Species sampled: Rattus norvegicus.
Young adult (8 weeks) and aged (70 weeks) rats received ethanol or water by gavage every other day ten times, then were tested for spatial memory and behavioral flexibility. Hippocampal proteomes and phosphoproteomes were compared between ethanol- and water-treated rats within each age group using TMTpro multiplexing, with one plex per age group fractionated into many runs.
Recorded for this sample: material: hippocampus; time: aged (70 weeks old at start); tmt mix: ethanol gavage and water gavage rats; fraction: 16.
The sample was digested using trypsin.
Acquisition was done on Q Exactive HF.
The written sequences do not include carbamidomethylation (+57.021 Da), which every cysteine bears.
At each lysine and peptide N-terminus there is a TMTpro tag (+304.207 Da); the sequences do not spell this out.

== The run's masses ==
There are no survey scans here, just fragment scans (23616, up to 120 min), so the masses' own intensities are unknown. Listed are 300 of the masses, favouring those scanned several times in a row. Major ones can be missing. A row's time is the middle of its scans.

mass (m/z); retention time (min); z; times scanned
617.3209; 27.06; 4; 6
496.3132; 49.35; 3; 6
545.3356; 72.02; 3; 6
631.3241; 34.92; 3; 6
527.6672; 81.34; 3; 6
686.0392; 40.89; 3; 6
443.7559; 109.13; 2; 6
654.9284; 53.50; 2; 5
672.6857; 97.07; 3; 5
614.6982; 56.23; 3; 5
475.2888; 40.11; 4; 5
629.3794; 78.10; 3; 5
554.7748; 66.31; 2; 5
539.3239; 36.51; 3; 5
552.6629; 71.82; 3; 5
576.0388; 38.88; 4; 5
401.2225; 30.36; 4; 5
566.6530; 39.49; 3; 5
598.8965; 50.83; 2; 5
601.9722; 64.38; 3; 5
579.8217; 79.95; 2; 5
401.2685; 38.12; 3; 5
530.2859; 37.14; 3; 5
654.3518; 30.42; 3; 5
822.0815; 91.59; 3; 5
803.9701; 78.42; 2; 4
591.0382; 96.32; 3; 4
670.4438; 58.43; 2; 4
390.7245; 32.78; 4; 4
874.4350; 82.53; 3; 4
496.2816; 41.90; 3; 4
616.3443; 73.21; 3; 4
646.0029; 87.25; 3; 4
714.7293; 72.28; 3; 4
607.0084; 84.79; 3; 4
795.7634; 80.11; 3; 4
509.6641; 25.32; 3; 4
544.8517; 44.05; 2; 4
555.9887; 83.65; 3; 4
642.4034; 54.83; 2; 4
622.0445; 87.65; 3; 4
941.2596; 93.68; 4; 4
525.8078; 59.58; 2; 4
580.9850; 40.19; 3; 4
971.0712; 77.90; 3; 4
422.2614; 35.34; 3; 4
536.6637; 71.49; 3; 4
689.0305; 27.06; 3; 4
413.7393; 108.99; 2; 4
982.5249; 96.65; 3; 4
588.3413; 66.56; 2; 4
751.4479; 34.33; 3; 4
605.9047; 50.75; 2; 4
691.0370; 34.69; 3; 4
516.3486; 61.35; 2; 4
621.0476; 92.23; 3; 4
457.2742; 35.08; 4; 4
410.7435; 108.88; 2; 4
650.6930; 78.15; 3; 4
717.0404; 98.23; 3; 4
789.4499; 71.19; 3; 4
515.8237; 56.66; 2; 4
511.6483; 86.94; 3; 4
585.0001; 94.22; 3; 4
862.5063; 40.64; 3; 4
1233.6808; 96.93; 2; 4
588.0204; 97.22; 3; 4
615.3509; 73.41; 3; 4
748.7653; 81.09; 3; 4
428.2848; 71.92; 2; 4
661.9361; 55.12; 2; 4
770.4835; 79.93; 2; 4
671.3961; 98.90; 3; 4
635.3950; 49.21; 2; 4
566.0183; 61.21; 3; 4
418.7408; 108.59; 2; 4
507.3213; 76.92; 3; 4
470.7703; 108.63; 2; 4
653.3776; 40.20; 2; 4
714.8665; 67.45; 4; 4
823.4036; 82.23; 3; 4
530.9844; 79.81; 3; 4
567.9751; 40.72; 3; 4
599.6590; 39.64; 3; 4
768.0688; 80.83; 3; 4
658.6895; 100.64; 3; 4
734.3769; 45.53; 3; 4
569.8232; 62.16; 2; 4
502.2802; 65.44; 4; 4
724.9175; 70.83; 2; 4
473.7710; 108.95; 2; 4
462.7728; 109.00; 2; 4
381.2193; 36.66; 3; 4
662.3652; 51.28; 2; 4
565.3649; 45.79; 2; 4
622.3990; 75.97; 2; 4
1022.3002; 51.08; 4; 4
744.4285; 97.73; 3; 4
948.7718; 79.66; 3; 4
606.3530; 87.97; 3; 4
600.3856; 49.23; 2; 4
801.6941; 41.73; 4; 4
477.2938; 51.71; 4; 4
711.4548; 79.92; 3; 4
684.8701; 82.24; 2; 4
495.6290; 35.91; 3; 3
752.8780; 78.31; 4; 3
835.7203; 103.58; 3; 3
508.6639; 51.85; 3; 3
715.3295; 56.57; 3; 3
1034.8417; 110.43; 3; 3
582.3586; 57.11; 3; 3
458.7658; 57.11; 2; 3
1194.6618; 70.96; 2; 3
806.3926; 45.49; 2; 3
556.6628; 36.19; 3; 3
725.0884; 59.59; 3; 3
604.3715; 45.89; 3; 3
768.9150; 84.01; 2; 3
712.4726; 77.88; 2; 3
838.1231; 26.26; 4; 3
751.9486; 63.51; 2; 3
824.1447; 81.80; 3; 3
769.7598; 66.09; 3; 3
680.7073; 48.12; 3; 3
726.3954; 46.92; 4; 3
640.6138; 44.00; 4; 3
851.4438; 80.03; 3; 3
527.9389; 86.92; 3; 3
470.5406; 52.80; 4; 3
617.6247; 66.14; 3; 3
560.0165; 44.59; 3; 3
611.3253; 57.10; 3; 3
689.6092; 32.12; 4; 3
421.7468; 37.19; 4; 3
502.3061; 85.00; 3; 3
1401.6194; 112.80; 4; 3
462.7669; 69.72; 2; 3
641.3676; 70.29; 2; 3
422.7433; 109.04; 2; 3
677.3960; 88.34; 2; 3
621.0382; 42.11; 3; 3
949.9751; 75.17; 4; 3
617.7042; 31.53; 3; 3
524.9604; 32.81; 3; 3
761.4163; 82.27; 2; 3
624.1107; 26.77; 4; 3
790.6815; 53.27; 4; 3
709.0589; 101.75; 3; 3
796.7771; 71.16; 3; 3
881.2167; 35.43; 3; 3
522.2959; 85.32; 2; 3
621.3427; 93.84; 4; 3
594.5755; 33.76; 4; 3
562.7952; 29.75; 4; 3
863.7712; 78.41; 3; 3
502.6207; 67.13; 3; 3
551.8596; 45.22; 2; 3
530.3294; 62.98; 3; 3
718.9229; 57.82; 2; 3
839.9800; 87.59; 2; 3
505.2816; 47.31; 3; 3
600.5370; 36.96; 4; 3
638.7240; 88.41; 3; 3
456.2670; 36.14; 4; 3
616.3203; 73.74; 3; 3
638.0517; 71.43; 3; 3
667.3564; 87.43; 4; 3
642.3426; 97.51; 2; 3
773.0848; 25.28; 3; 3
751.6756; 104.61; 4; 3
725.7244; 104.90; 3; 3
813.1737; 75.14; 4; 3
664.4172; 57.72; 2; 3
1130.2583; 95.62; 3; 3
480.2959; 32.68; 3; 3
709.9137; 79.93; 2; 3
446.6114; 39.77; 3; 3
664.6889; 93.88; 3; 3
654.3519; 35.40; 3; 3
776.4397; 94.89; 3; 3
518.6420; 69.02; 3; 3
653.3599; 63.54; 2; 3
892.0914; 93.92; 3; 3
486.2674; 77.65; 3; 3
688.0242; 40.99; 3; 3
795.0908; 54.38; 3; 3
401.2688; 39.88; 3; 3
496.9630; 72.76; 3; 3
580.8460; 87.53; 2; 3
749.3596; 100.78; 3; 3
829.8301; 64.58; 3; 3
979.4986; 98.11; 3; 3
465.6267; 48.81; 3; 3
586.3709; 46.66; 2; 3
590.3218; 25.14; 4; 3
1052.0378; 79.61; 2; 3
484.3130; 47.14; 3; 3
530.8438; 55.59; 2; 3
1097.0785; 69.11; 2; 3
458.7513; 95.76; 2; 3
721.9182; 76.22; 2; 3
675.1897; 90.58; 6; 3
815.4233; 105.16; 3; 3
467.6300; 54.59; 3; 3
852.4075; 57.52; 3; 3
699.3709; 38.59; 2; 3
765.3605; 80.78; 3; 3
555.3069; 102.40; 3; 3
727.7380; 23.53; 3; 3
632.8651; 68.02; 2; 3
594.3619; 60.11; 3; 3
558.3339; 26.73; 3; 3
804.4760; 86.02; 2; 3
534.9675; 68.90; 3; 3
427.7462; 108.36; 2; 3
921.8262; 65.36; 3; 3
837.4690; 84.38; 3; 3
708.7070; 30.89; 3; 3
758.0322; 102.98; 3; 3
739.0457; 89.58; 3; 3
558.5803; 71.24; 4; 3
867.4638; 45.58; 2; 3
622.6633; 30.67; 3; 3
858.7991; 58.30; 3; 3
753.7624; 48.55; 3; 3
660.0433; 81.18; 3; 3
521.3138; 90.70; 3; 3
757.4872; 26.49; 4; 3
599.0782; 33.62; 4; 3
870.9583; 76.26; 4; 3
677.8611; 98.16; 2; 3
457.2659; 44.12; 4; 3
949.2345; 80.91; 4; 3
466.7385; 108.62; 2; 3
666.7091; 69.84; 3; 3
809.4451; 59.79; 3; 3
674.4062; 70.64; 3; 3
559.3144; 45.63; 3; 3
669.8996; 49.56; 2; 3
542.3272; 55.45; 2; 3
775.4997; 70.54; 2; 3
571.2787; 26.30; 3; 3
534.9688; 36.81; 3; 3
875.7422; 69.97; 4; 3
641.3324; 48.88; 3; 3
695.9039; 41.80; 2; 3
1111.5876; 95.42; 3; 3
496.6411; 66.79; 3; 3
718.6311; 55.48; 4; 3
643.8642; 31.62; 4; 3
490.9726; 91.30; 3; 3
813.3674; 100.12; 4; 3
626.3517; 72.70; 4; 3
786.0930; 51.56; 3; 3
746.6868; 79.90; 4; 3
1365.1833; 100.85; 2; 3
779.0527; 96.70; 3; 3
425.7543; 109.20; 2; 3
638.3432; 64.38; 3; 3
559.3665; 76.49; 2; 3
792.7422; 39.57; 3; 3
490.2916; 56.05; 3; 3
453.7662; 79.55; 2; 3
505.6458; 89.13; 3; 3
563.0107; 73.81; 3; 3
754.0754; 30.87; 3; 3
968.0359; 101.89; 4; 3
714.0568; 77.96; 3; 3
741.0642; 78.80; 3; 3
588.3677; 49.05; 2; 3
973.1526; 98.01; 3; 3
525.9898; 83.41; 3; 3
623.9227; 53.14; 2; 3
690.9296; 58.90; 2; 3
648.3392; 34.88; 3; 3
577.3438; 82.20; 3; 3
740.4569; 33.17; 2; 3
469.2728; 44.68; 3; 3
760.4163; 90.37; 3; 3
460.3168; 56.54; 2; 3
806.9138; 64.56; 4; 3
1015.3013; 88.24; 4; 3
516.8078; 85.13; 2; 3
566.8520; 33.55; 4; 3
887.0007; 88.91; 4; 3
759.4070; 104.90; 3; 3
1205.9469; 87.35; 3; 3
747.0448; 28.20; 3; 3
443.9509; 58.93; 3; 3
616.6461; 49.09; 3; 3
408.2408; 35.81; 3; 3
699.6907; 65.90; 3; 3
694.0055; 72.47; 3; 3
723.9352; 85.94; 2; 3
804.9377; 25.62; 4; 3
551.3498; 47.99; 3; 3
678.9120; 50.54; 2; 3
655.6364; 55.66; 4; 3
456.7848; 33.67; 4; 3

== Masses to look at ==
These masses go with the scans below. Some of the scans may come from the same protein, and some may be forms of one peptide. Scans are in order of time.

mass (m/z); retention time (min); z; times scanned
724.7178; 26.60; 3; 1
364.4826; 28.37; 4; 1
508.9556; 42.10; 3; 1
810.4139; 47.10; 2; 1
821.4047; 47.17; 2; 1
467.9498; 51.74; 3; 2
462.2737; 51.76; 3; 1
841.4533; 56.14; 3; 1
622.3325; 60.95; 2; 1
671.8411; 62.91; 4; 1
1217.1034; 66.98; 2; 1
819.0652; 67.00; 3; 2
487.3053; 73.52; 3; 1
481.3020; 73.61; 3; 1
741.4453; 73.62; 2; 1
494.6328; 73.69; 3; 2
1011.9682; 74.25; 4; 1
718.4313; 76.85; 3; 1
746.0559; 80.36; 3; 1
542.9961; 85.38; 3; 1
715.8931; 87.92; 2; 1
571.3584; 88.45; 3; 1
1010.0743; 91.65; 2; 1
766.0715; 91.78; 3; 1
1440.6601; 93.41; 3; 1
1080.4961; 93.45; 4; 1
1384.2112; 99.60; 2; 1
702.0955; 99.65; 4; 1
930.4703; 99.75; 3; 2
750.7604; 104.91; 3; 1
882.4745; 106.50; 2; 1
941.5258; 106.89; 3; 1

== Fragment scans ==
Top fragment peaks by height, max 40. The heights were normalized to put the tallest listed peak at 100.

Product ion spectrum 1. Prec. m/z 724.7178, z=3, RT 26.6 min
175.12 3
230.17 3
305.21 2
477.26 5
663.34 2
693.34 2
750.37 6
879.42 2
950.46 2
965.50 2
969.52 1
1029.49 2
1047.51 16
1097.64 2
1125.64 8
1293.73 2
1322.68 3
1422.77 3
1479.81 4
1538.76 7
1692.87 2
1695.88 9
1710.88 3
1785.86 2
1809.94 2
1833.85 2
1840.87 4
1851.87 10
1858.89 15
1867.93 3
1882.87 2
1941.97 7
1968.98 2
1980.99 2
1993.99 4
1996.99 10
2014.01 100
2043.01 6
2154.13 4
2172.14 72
Fragment annotation: 175.12 [y1 +R], 663.34 [y7], 750.37 [y8 +S], 879.42 [y9 +E], 950.46 [y10 +A], 1047.51 [y11 +P], 1479.81 [y12 +K], 1695.88 [y14 +SE], 477.26 [b2 +GD], 693.34 [b4 +SE], 1125.64 [b5 +K], 1293.73 [b7 +PA], 1422.77 [b8 +E], 1710.88 [b12], 1809.94 [b13 +V], 1029.49 [y11-H2O], 1692.87 [b12-H2O], 1980.99 [b15-NH3], 1097.64 [a5], 2172.14 [parent], 305.21 [intact tag]
Likeliest peptide: GDSEKPAESGGSVTSR [very strong]

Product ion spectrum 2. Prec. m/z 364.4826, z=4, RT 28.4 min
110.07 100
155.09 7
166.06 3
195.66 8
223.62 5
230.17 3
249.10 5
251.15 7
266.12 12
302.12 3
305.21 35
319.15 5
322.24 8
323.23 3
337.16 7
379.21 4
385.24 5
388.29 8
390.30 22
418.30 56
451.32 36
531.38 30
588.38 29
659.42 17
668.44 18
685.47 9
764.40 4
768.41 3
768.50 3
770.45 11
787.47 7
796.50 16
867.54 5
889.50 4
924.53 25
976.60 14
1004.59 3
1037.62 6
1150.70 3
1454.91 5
Fragment annotation: 451.32 [y1 +K], 588.38 [y2 +H], 659.42 [y3 +A], 787.47 [y4 +Q], 924.53 [y5 +H], 1037.62 [y6 +L], 418.30 [b1 +I], 531.38 [b2 +L], 668.44 [b3 +H], 796.50 [b4 +Q], 867.54 [b5 +A], 1004.59 [b6 +H], 770.45 [y4-NH3], 390.30 [a1], 768.50 [a4], 976.60 [a6], 1454.91 [parent], 251.15 [internal-LH], 266.12 [internal-HQ], 337.16 [internal-HQA], 379.21 [internal-LHQ], 110.07 [H immonium], 305.21 [intact tag]
Likeliest peptide: ILHQAHK [very strong]

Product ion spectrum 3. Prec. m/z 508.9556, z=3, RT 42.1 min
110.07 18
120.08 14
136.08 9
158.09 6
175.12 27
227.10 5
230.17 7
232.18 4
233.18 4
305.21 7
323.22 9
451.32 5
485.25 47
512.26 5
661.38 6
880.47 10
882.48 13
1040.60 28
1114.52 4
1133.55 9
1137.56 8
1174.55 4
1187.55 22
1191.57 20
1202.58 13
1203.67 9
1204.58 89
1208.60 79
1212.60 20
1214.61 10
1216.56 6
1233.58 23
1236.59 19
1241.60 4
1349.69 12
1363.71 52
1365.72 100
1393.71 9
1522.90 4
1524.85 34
Fragment annotation: 175.12 [y1 +R], 485.25 [y3 +YF], 1040.60 [b4], 1203.67 [b5 +Y], 158.09 [y1-NH3], 1524.85 [parent], 120.08 [F immonium], 136.08 [Y immonium], 305.21 [intact tag]
Likeliest peptide: MKGDYFR [strong]

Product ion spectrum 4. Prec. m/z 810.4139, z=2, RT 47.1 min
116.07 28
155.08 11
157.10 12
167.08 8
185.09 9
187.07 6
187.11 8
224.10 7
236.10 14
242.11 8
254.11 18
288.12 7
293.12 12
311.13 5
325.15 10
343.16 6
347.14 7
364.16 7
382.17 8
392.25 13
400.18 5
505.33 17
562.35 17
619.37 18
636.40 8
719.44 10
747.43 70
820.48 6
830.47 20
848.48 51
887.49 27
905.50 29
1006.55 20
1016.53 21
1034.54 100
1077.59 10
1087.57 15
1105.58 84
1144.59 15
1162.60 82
Fragment annotation: 116.07 [y1 +P], 187.11 [y2 +A], 392.25 [b1 +S], 505.33 [b2 +L], 562.35 [b3 +G], 619.37 [b4 +G], 747.43 [b5 +Q], 848.48 [b6 +T], 905.50 [b7 +G], 1034.54 [b8 +E], 1105.58 [b9 +A], 1162.60 [b10 +G], 343.16 [y4-H2O], 830.47 [b6-H2O], 887.49 [b7-H2O], 1016.53 [b8-H2O], 1087.57 [b9-H2O], 1144.59 [b10-H2O], 719.44 [a5], 820.48 [a6], 1006.55 [a8], 1077.59 [a9], 155.08 [internal-GP], 157.10 [internal-PS-CO], 167.08 [internal-PS-H2O], 185.09 [internal-PS], 187.07 [internal-GE], 224.10 [internal-GPS-H2O], 242.11 [internal-GPS], 288.12 [internal-TGE]
Likeliest peptide: SLGGQTGEAGPSSAP [very strong]

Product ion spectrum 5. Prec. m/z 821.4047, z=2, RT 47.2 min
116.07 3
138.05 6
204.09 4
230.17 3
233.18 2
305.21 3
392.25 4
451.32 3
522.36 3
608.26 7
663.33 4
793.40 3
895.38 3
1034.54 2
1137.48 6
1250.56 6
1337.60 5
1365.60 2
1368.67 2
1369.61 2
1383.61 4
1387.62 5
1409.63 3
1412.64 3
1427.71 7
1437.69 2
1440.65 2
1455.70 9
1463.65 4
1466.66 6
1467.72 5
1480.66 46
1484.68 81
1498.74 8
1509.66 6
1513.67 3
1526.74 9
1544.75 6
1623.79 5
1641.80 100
Fragment annotation: none
Likeliest peptide: no reliable match

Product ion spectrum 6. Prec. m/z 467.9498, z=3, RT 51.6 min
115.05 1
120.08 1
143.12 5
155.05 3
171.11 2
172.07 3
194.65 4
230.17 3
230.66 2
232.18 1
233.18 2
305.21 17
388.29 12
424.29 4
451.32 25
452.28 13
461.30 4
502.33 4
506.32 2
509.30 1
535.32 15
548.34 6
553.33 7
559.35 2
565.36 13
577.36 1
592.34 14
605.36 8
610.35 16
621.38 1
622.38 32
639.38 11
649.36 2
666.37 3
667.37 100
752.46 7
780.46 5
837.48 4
Fragment annotation: 451.32 [y1 +K], 565.36 [y2 +N], 622.38 [y3 +G], 452.28 [b1 +F], 553.33 [b2 +T], 610.35 [b3 +G], 667.37 [b4 +G], 780.46 [b5 +I], 837.48 [b6 +G], 548.34 [y2-NH3], 605.36 [y3-NH3], 535.32 [b2-H2O], 592.34 [b3-H2O], 649.36 [b4-H2O], 424.29 [a1], 639.38 [a4], 752.46 [a5], 115.05 [internal-GG], 143.12 [internal-GI-CO], 171.11 [internal-GI], 172.07 [internal-GN], 120.08 [F immonium], 305.21 [intact tag]
Likeliest peptide: FTGGIGNK [very strong]

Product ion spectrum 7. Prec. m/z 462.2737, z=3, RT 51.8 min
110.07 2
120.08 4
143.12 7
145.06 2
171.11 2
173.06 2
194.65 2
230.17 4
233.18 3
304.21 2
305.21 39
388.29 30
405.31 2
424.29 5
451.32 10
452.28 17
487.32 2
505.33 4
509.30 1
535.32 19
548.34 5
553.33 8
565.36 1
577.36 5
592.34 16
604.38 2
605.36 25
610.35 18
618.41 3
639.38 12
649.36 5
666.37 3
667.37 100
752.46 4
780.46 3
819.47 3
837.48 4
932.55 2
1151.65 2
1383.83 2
Against scan 6, this peptide measures about 17.03 Da lighter. The peaks in common include that scan's b1, b2, b3, b4, b5, b6 and y1. Moved by the same mass: that scan's y2 to 548.34, y3 to 605.36.
Fragment annotation: 451.32 [y1 +K], 548.34 [y2 +N(-17.03)], 605.36 [y3 +G], 452.28 [b1 +F], 553.33 [b2 +T], 610.35 [b3 +G], 667.37 [b4 +G], 780.46 [b5 +I], 837.48 [b6 +G], 535.32 [b2-H2O], 592.34 [b3-H2O], 649.36 [b4-H2O], 819.47 [b6-H2O], 424.29 [a1], 639.38 [a4], 752.46 [a5], 143.12 [internal-GI-CO], 171.11 [internal-GI], 120.08 [F immonium], 305.21 [intact tag]
Likeliest peptide: FTGGIGN(-17.03)K [moderate]

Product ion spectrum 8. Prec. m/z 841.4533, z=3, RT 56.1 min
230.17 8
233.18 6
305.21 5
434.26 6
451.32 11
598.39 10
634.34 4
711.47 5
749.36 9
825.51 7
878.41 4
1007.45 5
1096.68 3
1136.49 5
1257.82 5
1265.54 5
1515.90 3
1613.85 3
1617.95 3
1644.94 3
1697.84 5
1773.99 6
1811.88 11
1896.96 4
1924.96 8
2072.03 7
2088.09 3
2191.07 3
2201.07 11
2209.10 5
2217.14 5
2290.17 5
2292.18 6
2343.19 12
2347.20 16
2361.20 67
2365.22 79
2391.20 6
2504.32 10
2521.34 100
Fragment annotation: 451.32 [y1 +K], 598.39 [y2 +F], 711.47 [y3 +L], 825.51 [y4 +N], 1257.82 [y5 +K], 1515.90 [y7 +EE], 1644.94 [y8 +E], 1773.99 [y9 +E], 434.26 [b1 +E], 634.34 [b3 +AE], 749.36 [b4 +D], 878.41 [b5 +E], 1007.45 [b6 +E], 1136.49 [b7 +E], 1265.54 [b8 +E], 1697.84 [b9 +K], 1811.88 [b10 +N], 1924.96 [b11 +L], 2072.03 [b12 +F], 1896.96 [a11], 305.21 [intact tag]
Likeliest peptide: EAEDEEEEKNLFK [very strong]

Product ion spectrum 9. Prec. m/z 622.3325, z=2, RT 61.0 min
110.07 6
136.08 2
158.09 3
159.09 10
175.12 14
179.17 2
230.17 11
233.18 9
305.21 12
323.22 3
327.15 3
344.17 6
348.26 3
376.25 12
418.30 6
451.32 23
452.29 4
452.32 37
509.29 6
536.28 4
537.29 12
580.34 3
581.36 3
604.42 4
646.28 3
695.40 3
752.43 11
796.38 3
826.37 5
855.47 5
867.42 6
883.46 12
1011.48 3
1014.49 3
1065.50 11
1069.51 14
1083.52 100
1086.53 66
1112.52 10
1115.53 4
Fragment annotation: 175.12 [y1 +R], 826.37 [y6], 418.30 [b1 +L], 581.36 [b2 +Y], 695.40 [b3 +N], 752.43 [b4 +G], 883.46 [b5 +M], 158.09 [y1-NH3], 344.17 [y2-NH3], 646.28 [y5-NH3], 855.47 [a5], 136.08 [Y immonium], 159.09 [W immonium], 305.21 [intact tag]
Likeliest peptide: LYNGMWR [very strong]

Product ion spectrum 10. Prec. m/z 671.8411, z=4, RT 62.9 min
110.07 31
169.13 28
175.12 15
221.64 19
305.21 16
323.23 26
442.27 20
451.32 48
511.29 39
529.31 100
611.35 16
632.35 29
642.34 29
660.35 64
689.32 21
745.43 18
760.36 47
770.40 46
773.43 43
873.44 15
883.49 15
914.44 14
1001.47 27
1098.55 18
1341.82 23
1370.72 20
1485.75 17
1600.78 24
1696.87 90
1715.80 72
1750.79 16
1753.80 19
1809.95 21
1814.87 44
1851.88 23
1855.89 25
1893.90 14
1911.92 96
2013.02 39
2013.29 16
Fragment annotation: none
Likeliest peptide: no confident match

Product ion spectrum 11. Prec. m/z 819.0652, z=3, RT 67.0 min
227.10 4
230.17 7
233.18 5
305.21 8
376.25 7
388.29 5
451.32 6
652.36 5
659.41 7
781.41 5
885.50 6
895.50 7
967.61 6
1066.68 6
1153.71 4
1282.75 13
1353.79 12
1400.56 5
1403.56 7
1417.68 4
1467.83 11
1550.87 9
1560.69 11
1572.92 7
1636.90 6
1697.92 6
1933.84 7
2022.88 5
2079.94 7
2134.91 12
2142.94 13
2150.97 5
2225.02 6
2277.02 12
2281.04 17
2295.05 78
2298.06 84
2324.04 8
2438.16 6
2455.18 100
Fragment annotation: 451.32 [y1 +K], 895.50 [y5], 1417.68 [y9], 2079.94 [y14], 376.25 [b1 +A], 652.36 [b3 +FE], 781.41 [b4 +E], 1560.69 [b10], 1933.84 [b13 +CVN], 2455.18 [parent], 305.21 [intact tag]
Likeliest peptide: AFEEEQAQWDCVNAK, carrying a sodium ion in place of a proton (+21.982 Da) at an undetermined site [weak]

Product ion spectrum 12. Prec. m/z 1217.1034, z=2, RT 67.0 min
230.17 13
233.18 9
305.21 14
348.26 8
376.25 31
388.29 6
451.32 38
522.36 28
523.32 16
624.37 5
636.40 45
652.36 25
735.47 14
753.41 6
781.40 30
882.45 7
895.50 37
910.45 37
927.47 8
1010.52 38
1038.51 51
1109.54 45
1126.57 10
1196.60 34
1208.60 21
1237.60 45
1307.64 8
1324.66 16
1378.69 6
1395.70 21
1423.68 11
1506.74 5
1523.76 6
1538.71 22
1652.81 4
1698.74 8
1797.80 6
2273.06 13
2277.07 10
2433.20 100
Fragment annotation: 451.32 [y1 +K], 522.36 [y2 +A], 636.40 [y3 +N], 735.47 [y4 +V], 895.50 [y5 +C], 1010.52 [y6 +D], 1196.60 [y7 +W], 1324.66 [y8 +Q], 1395.70 [y9 +A], 1523.76 [y10 +Q], 1652.81 [y11 +E], 376.25 [b1 +A], 523.32 [b2 +F], 652.36 [b3 +E], 781.40 [b4 +E], 910.45 [b5 +E], 1038.51 [b6 +Q], 1109.54 [b7 +A], 1237.60 [b8 +Q], 1423.68 [b9 +W], 1538.71 [b10 +D], 1698.74 [b11 +C], 1797.80 [b12 +V], 1307.64 [y8-NH3], 1506.74 [y10-NH3], 348.26 [a1], 624.37 [a3], 753.41 [a4], 882.45 [a5], 1208.60 [parent-NH3^2], 2433.20 [parent], 305.21 [intact tag]
Likeliest peptide: AFEEEQAQWDCVNAK [very strong]

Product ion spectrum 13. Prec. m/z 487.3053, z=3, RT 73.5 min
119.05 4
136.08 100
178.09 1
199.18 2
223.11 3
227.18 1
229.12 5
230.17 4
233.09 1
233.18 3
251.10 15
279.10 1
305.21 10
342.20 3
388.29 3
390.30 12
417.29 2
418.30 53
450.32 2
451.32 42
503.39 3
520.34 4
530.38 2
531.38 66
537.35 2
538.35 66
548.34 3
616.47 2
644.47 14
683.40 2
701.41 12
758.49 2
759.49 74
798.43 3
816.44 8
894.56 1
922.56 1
Fragment annotation: 451.32 [y1 +K], 538.35 [y2 +S], 701.41 [y3 +Y], 816.44 [y4 +D], 418.30 [b1 +I], 531.38 [b2 +L], 644.47 [b3 +L], 759.49 [b4 +D], 922.56 [b5 +Y], 520.34 [y2-H2O], 683.40 [y3-H2O], 342.20 [y3-H2O^2], 798.43 [y4-H2O], 390.30 [a1], 503.39 [a2], 616.47 [a3], 894.56 [a5], 199.18 [internal-LL-CO], 223.11 [internal-YS-CO], 227.18 [internal-LL], 229.12 [internal-LD], 233.09 [internal-YS-H2O], 251.10 [internal-YS], 279.10 [internal-DY], 136.08 [Y immonium], 305.21 [intact tag]
Likeliest peptide: ILLDYSK [moderate]

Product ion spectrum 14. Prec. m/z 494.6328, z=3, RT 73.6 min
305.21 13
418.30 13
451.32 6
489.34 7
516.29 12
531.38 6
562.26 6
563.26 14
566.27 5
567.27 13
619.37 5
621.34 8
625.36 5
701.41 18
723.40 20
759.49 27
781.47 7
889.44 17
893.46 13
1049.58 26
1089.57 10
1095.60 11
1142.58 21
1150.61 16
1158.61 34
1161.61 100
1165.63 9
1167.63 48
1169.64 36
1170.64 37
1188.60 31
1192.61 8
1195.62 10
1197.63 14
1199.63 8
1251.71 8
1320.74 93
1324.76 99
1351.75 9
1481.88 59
Fragment annotation: 451.32 [y1 +K], 701.41 [y3 +YS], 418.30 [b1 +I], 531.38 [b2 +L], 781.47 [b4 +D(+21.98)L], 1481.88 [parent], 305.21 [intact tag]
Likeliest peptide: ILDLYSK, carrying a sodium ion in place of a proton (+21.982 Da) at an undetermined site [very weak]; alternatively LYTVSYK [very weak]

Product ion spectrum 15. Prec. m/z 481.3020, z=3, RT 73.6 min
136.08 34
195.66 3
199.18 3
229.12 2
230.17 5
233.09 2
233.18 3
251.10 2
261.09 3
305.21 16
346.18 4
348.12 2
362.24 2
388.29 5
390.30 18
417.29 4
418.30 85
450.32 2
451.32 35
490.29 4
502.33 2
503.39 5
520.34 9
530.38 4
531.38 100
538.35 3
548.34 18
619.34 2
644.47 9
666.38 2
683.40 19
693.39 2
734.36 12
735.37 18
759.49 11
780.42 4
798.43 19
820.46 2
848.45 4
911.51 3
Fragment annotation: 451.32 [y1 +K], 520.34 [y2 +S(-18.01)], 683.40 [y3 +Y], 798.43 [y4 +D], 911.51 [y5 +L], 418.30 [b1 +I], 531.38 [b2 +L], 644.47 [b3 +L], 759.49 [b4 +D], 502.33 [y2-H2O], 666.38 [y3-NH3], 780.42 [y4-H2O], 390.30 [a1], 503.39 [a2], 229.12 [internal-LD], 233.09 [internal-YS(-18.01)], 348.12 [internal-DYS(-18.01)], 136.08 [Y immonium], 305.21 [intact tag]
Likeliest peptide: ILLDYS(-18.01)K [moderate]; alternatively ILDLYS(-18.01)K [very weak]

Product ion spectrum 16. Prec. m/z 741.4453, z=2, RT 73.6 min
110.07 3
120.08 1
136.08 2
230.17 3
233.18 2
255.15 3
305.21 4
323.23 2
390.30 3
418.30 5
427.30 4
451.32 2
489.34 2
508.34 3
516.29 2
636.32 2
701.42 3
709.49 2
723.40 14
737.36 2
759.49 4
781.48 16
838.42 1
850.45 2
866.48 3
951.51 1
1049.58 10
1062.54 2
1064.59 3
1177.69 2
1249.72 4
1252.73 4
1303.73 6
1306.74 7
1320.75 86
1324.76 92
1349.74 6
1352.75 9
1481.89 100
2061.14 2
Fragment annotation: 451.32 [y1 +K], 701.42 [y3 +YS], 951.51 [y5 +D(+21.98)L], 1064.59 [y6 +L], 418.30 [b1 +I], 781.48 [b4 +LD(+21.98)L], 390.30 [a1], 1481.89 [parent], 136.08 [Y immonium], 305.21 [intact tag]
Likeliest peptide: ILDLYSK + a sodium ion in place of a proton (+21.982 Da) (site open) [very weak]; alternatively LYTVSYK [very weak]

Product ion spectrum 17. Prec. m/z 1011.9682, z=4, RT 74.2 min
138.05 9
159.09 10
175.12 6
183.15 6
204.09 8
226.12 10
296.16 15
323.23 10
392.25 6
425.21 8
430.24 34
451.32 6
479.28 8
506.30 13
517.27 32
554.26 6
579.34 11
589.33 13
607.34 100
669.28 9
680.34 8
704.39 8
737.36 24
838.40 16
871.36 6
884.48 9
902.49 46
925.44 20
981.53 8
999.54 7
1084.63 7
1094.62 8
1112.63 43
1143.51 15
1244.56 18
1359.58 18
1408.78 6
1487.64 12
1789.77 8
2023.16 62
Fragment annotation: 175.12 [y1 +R], 430.24 [y4 +PGT], 517.27 [y5 +S], 680.34 [y6 +Y], 737.36 [y7 +G], 838.40 [y8 +T], 925.44 [y9 +S], 1143.51 [y11 +MS], 1244.56 [y12 +T], 1359.58 [y13 +D], 1487.64 [y14 +Q], 1789.77 [y17 +SSQ], 392.25 [b1 +S], 479.28 [b2 +S], 607.34 [b3 +Q], 704.39 [b4 +P], 902.49 [b6 +PT], 999.54 [b7 +P], 1112.63 [b8 +L], 1408.78 [b11 +PQA], 589.33 [b3-H2O], 884.48 [b6-H2O], 981.53 [b7-H2O], 1094.62 [b8-H2O], 579.34 [a3], 1084.63 [a8], 226.12 [internal-QP], 425.21 [internal-PQAQ], 506.30 [internal-PPTPL], 554.26 [internal-PQAQE], 669.28 [internal-PQAQED], 159.09 [W immonium]
Likeliest peptide: SSQPPTPLPQAQEDAMSWSSQQDTMSSTGYSPGTR [very strong]

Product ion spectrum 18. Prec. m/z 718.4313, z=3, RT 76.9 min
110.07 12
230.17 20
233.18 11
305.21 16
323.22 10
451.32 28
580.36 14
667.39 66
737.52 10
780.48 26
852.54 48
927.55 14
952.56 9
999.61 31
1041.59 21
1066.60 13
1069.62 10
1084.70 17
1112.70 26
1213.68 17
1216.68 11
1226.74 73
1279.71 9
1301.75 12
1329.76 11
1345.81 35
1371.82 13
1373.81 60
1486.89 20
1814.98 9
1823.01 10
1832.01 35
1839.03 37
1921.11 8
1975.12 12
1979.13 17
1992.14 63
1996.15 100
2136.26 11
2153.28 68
Fragment annotation: 451.32 [y1 +K], 580.36 [y2 +E], 667.39 [y3 +S], 780.48 [y4 +I], 927.55 [y5 +F], 1041.59 [y6 +N], 1301.75 [y8 +FI], 737.52 [b1 +K], 852.54 [b2 +D], 999.61 [b3 +F], 1112.70 [b4 +I], 1226.74 [b5 +N], 1373.81 [b6 +F], 1486.89 [b7 +I], 1084.70 [a4], 1345.81 [a6], 2153.28 [parent], 305.21 [intact tag]
Likeliest peptide: KDFINFISEK [very strong]

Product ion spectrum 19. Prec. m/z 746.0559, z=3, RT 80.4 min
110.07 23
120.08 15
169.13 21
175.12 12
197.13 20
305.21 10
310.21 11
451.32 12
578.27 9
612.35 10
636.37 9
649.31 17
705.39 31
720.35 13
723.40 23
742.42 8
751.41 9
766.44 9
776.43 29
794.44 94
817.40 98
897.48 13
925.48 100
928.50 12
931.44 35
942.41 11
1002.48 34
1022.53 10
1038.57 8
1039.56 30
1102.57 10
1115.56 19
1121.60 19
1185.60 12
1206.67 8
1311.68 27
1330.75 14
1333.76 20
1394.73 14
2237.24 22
Fragment annotation: 175.12 [y1 +R], 578.27 [y5], 649.31 [y6 +A], 720.35 [y7 +A], 817.40 [y8 +P], 931.44 [y9 +N], 1002.48 [y10 +A], 1115.56 [y11 +L], 1311.68 [y13 +PV], 636.37 [b3 +PSF], 723.40 [b4 +S], 794.44 [b5 +A], 925.48 [b6 +M], 1022.53 [b7 +P], 1121.60 [b8 +V], 705.39 [b4-H2O], 776.43 [b5-H2O], 766.44 [a5], 897.48 [a6], 169.13 [internal-PV-CO], 197.13 [internal-PV], 310.21 [internal-PVL], 120.08 [F immonium], 305.21 [intact tag]
Likeliest peptide: PSFSAMPVLANPAATAACR [very strong]

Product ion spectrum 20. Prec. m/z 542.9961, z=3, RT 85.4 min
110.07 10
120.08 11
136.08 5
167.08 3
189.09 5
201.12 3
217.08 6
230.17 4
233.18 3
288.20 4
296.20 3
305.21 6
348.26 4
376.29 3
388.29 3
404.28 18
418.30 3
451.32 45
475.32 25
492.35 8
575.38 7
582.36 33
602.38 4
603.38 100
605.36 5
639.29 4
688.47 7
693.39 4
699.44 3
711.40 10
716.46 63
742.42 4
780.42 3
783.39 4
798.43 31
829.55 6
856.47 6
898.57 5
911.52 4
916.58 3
Fragment annotation: 451.32 [y1 +K], 582.36 [y2 +M], 711.40 [y3 +E], 798.43 [y4 +S], 911.52 [y5 +L], 404.28 [b1 +V], 475.32 [b2 +A], 603.38 [b3 +Q], 716.46 [b4 +L], 829.55 [b5 +L], 916.58 [b6 +S], 693.39 [y3-H2O], 780.42 [y4-H2O], 699.44 [b4-NH3], 898.57 [b6-H2O], 376.29 [a1], 575.38 [a3], 688.47 [a4], 189.09 [internal-SE-CO], 201.12 [internal-LS], 217.08 [internal-SE], 305.21 [intact tag]
Likeliest peptide: VAQLLSEMK [very strong]

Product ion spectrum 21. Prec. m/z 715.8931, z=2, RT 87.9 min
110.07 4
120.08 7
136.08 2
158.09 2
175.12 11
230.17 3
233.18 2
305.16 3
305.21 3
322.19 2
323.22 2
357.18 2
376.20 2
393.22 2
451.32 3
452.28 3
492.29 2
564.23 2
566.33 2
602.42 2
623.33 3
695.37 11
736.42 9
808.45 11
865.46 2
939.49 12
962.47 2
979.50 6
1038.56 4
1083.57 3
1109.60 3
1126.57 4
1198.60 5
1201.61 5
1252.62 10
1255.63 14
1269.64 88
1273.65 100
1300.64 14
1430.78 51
Fragment annotation: 175.12 [y1 +R], 322.19 [y2 +F], 393.22 [y3 +A], 492.29 [y4 +V], 623.33 [y5 +M], 736.42 [y6 +L], 865.46 [y7 +E], 979.50 [y8 +N], 452.28 [b1 +F], 566.33 [b2 +N], 695.37 [b3 +E], 808.45 [b4 +L], 939.49 [b5 +M], 1038.56 [b6 +V], 1109.60 [b7 +A], 158.09 [y1-NH3], 305.16 [y2-NH3], 376.20 [y3-NH3], 962.47 [y8-NH3], 1430.78 [parent], 357.18 [internal-NEL], 120.08 [F immonium], 305.21 [intact tag]
Likeliest peptide: FNELMVAFR [very strong]

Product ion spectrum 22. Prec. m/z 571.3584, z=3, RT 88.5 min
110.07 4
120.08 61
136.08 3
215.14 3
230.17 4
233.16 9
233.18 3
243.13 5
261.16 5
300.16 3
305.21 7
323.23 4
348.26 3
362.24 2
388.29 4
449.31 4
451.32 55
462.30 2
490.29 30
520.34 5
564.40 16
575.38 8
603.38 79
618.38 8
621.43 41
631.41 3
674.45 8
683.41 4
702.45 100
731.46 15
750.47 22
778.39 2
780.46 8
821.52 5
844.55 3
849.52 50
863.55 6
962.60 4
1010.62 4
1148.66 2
Fragment annotation: 451.32 [y1 +K], 564.40 [y2 +L], 621.43 [y3 +G], 750.47 [y4 +E], 863.55 [y5 +L], 1010.62 [y6 +F], 362.24 [b1 +G], 490.29 [b2 +Q], 603.38 [b3 +L], 702.45 [b4 +V], 849.52 [b5 +F], 962.60 [b6 +L], 1148.66 [b8 +EG], 462.30 [a2], 575.38 [a3], 674.45 [a4], 821.52 [a5], 215.14 [internal-LE-CO], 233.16 [internal-FL-CO], 243.13 [internal-LE], 261.16 [internal-FL], 300.16 [internal-LEG], 120.08 [F immonium], 305.21 [intact tag]
Likeliest peptide: GQLVFLEGLK [very strong]

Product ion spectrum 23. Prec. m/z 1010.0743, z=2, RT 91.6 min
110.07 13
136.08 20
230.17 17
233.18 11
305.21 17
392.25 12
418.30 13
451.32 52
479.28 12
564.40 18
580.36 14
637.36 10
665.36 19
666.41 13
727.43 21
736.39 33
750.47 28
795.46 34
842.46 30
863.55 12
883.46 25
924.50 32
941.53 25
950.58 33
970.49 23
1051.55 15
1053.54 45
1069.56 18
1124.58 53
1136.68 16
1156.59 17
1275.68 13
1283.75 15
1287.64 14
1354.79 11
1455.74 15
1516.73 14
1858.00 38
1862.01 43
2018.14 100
Fragment annotation: 451.32 [y1 +K], 564.40 [y2 +L], 750.47 [y4 +GE], 863.55 [y5 +L], 950.58 [y6 +S], 1136.68 [y8 +SV], 1283.75 [y9 +F], 1354.79 [y10 +A], 392.25 [b1 +S], 479.28 [b2 +S], 665.36 [b3 +W], 736.39 [b4 +A], 883.46 [b5 +F], 970.49 [b6 +S], 1069.56 [b7 +V], 1156.59 [b8 +S], 1455.74 [b11 +LGE], 1051.55 [b7-H2O], 637.36 [a3], 305.21 [intact tag]
Likeliest peptide: SSWAFSVSLGELK [very strong]

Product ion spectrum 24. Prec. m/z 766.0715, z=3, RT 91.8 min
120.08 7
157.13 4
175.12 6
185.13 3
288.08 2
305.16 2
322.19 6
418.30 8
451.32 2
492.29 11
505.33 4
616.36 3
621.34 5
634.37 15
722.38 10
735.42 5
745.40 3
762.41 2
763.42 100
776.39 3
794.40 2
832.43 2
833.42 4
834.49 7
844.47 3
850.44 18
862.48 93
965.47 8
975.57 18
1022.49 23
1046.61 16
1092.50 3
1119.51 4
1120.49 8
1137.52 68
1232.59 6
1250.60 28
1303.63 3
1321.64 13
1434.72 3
Fragment annotation: 175.12 [y1 +R], 322.19 [y2 +F], 492.29 [y4 +GI], 621.34 [y5 +E], 722.38 [y6 +T], 850.44 [y7 +Q], 965.47 [y8 +D], 1022.49 [y9 +G], 1137.52 [y10 +N(+0.98)], 1250.60 [y11 +L], 1321.64 [y12 +A], 1434.72 [y13 +L], 418.30 [b1 +L], 505.33 [b2 +S], 634.37 [b3 +E], 763.42 [b4 +E], 862.48 [b5 +V], 975.57 [b6 +L], 1046.61 [b7 +A], 305.16 [y2-NH3], 832.43 [y7-H2O], 833.42 [y7-NH3], 1119.51 [y10-H2O], 1120.49 [y10-NH3], 1232.59 [y11-H2O], 1303.63 [y12-H2O], 616.36 [b3-H2O], 745.40 [b4-H2O], 844.47 [b5-H2O], 735.42 [a4], 834.49 [a5], 157.13 [internal-LA-CO], 185.13 [internal-LA], 288.08 [internal-N(+0.98)GD], 120.08 [F immonium]
Likeliest peptide: LSEEVLALN(+0.98)GDQTEGIFR [very strong]

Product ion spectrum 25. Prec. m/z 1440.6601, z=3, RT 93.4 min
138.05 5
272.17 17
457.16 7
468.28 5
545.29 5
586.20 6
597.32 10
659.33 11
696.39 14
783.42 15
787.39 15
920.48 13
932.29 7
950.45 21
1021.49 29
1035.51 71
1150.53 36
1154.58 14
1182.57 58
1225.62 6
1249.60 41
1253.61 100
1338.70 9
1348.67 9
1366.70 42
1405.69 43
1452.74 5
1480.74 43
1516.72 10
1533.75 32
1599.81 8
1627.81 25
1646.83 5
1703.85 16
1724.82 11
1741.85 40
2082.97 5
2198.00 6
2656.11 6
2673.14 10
Fragment annotation: 272.17 [y2 +PR], 545.29 [y4 +CL], 659.33 [y5 +N], 787.39 [y6 +Q], 950.45 [y7 +Y], 1021.49 [y8 +A], 1150.53 [y9 +E], 1249.60 [y10 +V], 1348.67 [y11 +V], 1405.69 [y12 +G], 1533.75 [y13 +Q], 1646.83 [y14 +I], 1703.85 [y15 +G], 468.28 [b1 +Y], 597.32 [b2 +E], 696.39 [b3 +V], 783.42 [b4 +S], 920.48 [b5 +H], 1035.51 [b6 +D], 1182.57 [b7 +F], 1253.61 [b8 +A], 1366.70 [b9 +I], 1480.74 [b10 +N], 1627.81 [b11 +F], 1741.85 [b12 +N], 2082.97 [b15 +PED], 2198.00 [b16 +D], 2673.14 [b20], 1516.72 [y13-NH3], 1724.82 [b12-NH3], 2656.11 [b20-NH3], 1154.58 [a7], 1225.62 [a8], 1338.70 [a9], 1452.74 [a10], 1599.81 [a11], 457.16 [internal-PEDD], 586.20 [internal-PEDDE]
Likeliest peptide: YEVSHDFAINFNPEDDECEGIQGVVEAYQNCLPR at M+1 [very strong]

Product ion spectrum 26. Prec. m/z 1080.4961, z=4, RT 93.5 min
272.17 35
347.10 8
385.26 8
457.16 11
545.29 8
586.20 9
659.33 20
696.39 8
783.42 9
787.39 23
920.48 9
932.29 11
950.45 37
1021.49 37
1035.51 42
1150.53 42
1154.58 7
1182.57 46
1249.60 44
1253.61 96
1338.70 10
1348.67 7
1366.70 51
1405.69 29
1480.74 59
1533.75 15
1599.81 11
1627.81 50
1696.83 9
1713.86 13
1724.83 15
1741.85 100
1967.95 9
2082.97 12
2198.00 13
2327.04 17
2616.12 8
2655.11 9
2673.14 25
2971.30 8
Fragment annotation: 272.17 [y2 +PR], 385.26 [y3 +L], 545.29 [y4 +C], 659.33 [y5 +N], 787.39 [y6 +Q], 950.45 [y7 +Y], 1021.49 [y8 +A], 1150.53 [y9 +E], 1249.60 [y10 +V], 1348.67 [y11 +V], 1405.69 [y12 +G], 1533.75 [y13 +Q], 696.39 [b3 +YEV], 783.42 [b4 +S], 920.48 [b5 +H], 1035.51 [b6 +D], 1182.57 [b7 +F], 1253.61 [b8 +A], 1366.70 [b9 +I], 1480.74 [b10 +N], 1627.81 [b11 +F], 1741.85 [b12 +N], 1967.95 [b14 +PE], 2082.97 [b15 +D], 2198.00 [b16 +D], 2327.04 [b17 +E], 2616.12 [b19 +CE], 2673.14 [b20 +G], 2971.30 [b23 +IQG], 1724.83 [b12-NH3], 2655.11 [b20-H2O], 1154.58 [a7], 1338.70 [a9], 1599.81 [a11], 1713.86 [a12], 347.10 [internal-CEG], 457.16 [internal-PEDD], 586.20 [internal-PEDDE]
Likeliest peptide: YEVSHDFAINFNPEDDECEGIQGVVEAYQNCLPR [very strong]

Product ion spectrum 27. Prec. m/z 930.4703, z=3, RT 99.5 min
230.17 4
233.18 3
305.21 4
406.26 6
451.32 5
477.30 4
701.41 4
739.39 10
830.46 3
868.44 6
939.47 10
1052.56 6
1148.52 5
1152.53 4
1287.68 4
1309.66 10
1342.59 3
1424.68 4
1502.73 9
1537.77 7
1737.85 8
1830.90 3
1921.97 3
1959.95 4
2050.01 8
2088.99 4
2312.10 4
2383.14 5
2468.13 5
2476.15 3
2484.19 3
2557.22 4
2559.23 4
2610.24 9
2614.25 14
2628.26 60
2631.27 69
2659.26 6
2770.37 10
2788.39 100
Fragment annotation: 451.32 [y1 +K], 701.41 [y3 +SY], 830.46 [y4 +E], 1287.68 [y8], 1424.68 [y9 +D(+21.98)], 1537.77 [y10 +L], 1737.85 [y12 +AE], 1921.97 [y14 +AI], 406.26 [b1 +T], 477.30 [b2 +A], 739.39 [b4 +FD], 868.44 [b5 +E], 939.47 [b6 +A], 1052.56 [b7 +I], 1502.73 [b11], 1830.90 [b14 +TLN], 1959.95 [b15 +E], 2088.99 [b16 +E], 305.21 [intact tag]
Likeliest peptide: TAFDEAIAELDTLNEESYK and a sodium ion in place of a proton (+21.982 Da), position not fixed by the fragments [strong]

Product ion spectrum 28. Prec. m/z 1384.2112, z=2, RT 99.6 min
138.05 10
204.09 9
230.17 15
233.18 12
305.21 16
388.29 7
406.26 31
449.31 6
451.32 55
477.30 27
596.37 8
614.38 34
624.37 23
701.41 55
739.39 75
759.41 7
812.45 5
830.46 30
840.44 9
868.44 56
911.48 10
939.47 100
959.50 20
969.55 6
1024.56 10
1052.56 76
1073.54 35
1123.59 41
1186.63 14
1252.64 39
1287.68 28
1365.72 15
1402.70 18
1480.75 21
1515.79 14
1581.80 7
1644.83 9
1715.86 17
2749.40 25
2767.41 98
Compared with scan 27, this peptide measures about 21.98 Da lighter. Recurring here: scan 27's b4, b5, b6, b7, y1, y3, y4 and y8. Shifted by that mass: scan 27's b11 to 1480.75, y9 to 1402.70, y10 to 1515.79, y12 to 1715.86.
Fragment annotation: 451.32 [y1 +K], 614.38 [y2 +Y], 701.41 [y3 +S], 830.46 [y4 +E], 959.50 [y5 +E], 1073.54 [y6 +N], 1186.63 [y7 +L], 1287.68 [y8 +T], 1402.70 [y9 +D], 1515.79 [y10 +L], 1644.83 [y11 +E], 1715.86 [y12 +A], 406.26 [b1 +T], 477.30 [b2 +A], 624.37 [b3 +F], 739.39 [b4 +D], 868.44 [b5 +E], 939.47 [b6 +A], 1052.56 [b7 +I], 1123.59 [b8 +A], 1252.64 [b9 +E], 1365.72 [b10 +L], 1480.75 [b11 +D], 1581.80 [b12 +T], 812.45 [y4-H2O], 449.31 [a2], 596.37 [a3], 840.44 [a5], 911.48 [a6], 1024.56 [a7], 2767.41 [parent], 305.21 [intact tag]
Likeliest peptide: TAFDEAIAELDTLNEESYK [very strong]

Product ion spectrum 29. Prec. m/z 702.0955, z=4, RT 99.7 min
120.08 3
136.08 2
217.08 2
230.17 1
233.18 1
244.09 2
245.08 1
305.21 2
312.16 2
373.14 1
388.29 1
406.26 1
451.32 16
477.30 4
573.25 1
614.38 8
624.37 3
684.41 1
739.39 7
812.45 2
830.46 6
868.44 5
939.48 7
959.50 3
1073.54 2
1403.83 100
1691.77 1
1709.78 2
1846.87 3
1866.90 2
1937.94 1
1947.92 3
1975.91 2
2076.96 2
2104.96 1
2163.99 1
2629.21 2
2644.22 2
Against scan 28, this peptide measures about 37.95 Da heavier. Recurring here: scan 28's b4, b5, b6, y1, y2, y4, y5 and y6.
Fragment annotation: 451.32 [y1 +K], 614.38 [y2 +Y], 830.46 [y4 +ES], 959.50 [y5 +E], 1073.54 [y6 +N], 1866.90 [y13], 1937.94 [y14 +A], 406.26 [b1 +T], 477.30 [b2 +A], 624.37 [b3 +F], 739.39 [b4 +D], 868.44 [b5 +E], 939.48 [b6 +A], 1846.87 [b14], 1975.91 [b15 +E], 2104.96 [b16 +E], 812.45 [y4-H2O], 2163.99 [y16-H2O], 1947.92 [a15], 2076.96 [a16], 373.14 [internal-NEE], 120.08 [F immonium], 136.08 [Y immonium], 305.21 [intact tag]
Likeliest peptide: TAFDEAIAELDTLNEESYK + a calcium ion in place of two protons (+37.947 Da) (site open) [strong]

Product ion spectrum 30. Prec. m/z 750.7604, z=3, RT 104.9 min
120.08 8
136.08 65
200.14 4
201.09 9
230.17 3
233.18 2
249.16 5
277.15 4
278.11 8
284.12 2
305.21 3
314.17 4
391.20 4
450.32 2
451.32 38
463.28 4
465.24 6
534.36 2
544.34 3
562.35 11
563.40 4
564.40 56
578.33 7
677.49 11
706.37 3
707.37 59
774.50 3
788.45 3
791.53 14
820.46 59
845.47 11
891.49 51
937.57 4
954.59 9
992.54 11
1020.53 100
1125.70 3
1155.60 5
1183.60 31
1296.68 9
Fragment annotation: 451.32 [y1 +K], 564.40 [y2 +I], 677.49 [y3 +I], 791.53 [y4 +N], 954.59 [y5 +Y], 465.24 [b1 +C], 578.33 [b2 +L], 707.37 [b3 +E], 820.46 [b4 +L], 891.49 [b5 +A], 1020.53 [b6 +E], 1183.60 [b7 +Y], 1296.68 [b8 +L], 774.50 [y4-NH3], 937.57 [y5-NH3], 992.54 [a6], 1155.60 [a7], 201.09 [internal-AE], 249.16 [internal-YL-CO], 277.15 [internal-YL], 278.11 [internal-YN], 314.17 [internal-ELA], 391.20 [internal-LYN], 136.08 [Y immonium], 305.21 [intact tag]
Likeliest peptide: CLELAEYLYNIIK [very strong]

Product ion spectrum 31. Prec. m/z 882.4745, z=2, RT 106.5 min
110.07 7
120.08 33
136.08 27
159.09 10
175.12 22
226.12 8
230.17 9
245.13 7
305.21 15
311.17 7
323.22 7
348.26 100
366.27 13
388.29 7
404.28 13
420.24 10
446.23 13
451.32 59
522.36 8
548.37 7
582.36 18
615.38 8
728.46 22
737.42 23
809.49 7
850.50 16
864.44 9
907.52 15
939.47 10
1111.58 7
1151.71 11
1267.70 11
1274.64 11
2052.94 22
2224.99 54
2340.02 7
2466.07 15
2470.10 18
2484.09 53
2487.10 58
Fragment annotation: none
Likeliest peptide: unknown

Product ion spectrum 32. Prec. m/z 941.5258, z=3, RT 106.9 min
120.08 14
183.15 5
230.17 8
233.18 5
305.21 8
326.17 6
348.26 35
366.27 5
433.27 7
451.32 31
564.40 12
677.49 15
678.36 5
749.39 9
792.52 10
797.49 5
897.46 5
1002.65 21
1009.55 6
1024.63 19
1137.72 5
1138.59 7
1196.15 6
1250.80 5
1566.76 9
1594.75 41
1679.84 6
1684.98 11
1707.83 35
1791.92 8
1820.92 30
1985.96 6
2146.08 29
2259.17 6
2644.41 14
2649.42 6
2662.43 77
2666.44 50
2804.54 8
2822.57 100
Fragment annotation: 451.32 [y1 +K], 564.40 [y2 +I], 677.49 [y3 +L], 792.52 [y4 +D], 1002.65 [y6 +PI], 1684.98 [y12], 433.27 [b1 +Q], 678.36 [b3 +MN], 749.39 [b4 +A], 1009.55 [b6 +FL], 1138.59 [b7 +E], 1594.75 [b11], 1707.83 [b12 +L], 1820.92 [b13 +L], 2146.08 [b16 +PID], 2259.17 [b17 +L], 1566.76 [a11], 1679.84 [a12], 2822.57 [parent], 326.17 [internal-PID], 120.08 [F immonium], 305.21 [intact tag]
Likeliest peptide: QMNAFLEGFTELLPIDLIK and a sodium ion in place of a proton (+21.982 Da), position not fixed by the fragments [strong]

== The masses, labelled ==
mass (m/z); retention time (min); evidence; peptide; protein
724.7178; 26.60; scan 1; GDSEKPAESGGSVTSR; Gad2
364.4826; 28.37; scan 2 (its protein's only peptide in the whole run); ILHQAHK; C13h2orf76 (rests on one peptide)
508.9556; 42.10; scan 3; MKGDYFR; Ywhab (or a close relative)
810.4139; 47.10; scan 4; SLGGQTGEAGPSSAP; Cpne7
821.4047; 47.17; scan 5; unknown; -
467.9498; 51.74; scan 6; FTGGIGNK; Gad2
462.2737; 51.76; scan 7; FTGGIGN(-17.03)K (uncertain); Gad2, if the peptide is right
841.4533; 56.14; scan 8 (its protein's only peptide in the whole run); EAEDEEEEKNLFK; Taco1 (rests on one peptide)
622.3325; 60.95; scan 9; LYNGMWR; Meak7
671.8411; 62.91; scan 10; unknown; -
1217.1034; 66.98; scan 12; AFEEEQAQWDCVNAK; Cpne7
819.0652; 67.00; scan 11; AFEEEQAQWDCVNAK and a sodium ion in place of a proton (+21.982 Da), position not fixed by the fragments (only a guess); Cpne7, if the peptide is right
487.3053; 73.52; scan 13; ILLDYSK (uncertain); -
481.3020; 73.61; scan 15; ILLDYS(-18.01)K (uncertain); -
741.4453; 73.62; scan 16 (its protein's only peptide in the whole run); ILDLYSK with a sodium ion in place of a proton (+21.982 Da) (unlocalised) (only a guess); Adgrf3, if the peptide is right (rests on one peptide)
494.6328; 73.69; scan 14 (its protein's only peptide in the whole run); ILDLYSK with a sodium ion in place of a proton (+21.982 Da) (unlocalised) (only a guess); Adgrf3, if the peptide is right (rests on one peptide)
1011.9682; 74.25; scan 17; SSQPPTPLPQAQEDAMSWSSQQDTMSSTGYSPGTR; Arhgap39
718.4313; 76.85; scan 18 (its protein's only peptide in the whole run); KDFINFISEK; Tmx1 (rests on one peptide)
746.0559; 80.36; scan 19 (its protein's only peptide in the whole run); PSFSAMPVLANPAATAACR; Acy3 (rests on one peptide)
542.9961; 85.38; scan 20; VAQLLSEMK; Meak7
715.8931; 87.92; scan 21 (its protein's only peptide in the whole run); FNELMVAFR; Coq7 (rests on one peptide)
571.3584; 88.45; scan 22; GQLVFLEGLK; Elp6
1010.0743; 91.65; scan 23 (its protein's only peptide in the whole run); SSWAFSVSLGELK; Tbc1d17 (rests on one peptide)
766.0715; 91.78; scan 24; LSEEVLALN(+0.98)GDQTEGIFR; Arhgap39
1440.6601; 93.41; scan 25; YEVSHDFAINFNPEDDECEGIQGVVEAYQNCLPR at M+1; Cpne7
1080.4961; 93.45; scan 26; YEVSHDFAINFNPEDDECEGIQGVVEAYQNCLPR; Cpne7
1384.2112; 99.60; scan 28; TAFDEAIAELDTLNEESYK; Ywhab
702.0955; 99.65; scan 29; TAFDEAIAELDTLNEESYK with a calcium ion in place of two protons (+37.947 Da); the site is not settled; Ywhab
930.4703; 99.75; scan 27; TAFDEAIAELDTLNEESYK with a sodium ion in place of a proton (+21.982 Da) (unlocalised); Ywhab
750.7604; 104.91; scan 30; CLELAEYLYNIIK; Gad2
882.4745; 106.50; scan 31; unknown; -
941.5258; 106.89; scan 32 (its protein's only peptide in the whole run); QMNAFLEGFTELLPIDLIK plus a sodium ion in place of a proton (+21.982 Da), site not determined; Nedd4l (rests on one peptide)

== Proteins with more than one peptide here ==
- Scans 1, 6 and 30: 3 peptides of Glutamate decarboxylase 2 (Gad2, Q05683). These scans cover residues 36-43, 50-65 and 474-486 of its 585 residues. Scan 7 may belong here too.
- Scans 3, 27, 28 and 29: 2 peptides of 14-3-3 protein beta/alpha (Ywhab, P35213). These scans cover residues 123-129 and 196-214 of its 246 residues. 1 of the peptides could also come from a close relative.
- Scans 4, 12, 25 and 26: 3 peptides of Copine-7 (Cpne7, H1UBN0). These scans cover residues 253-267, 369-402 and 542-556 of its 556 residues. Scan 11 may belong here too.
- Scans 9 and 20: 2 peptides of MTOR-associated protein MEAK7 (Meak7, A0ABK0LQB5). These scans cover residues 64-70 and 164-172 of its 528 residues.
- Scans 17 and 24: 2 peptides of Rho GTPase-activating protein 39 (Arhgap39, A6HSD4). These scans cover residues 456-490 and 941-958 of its 1203 residues.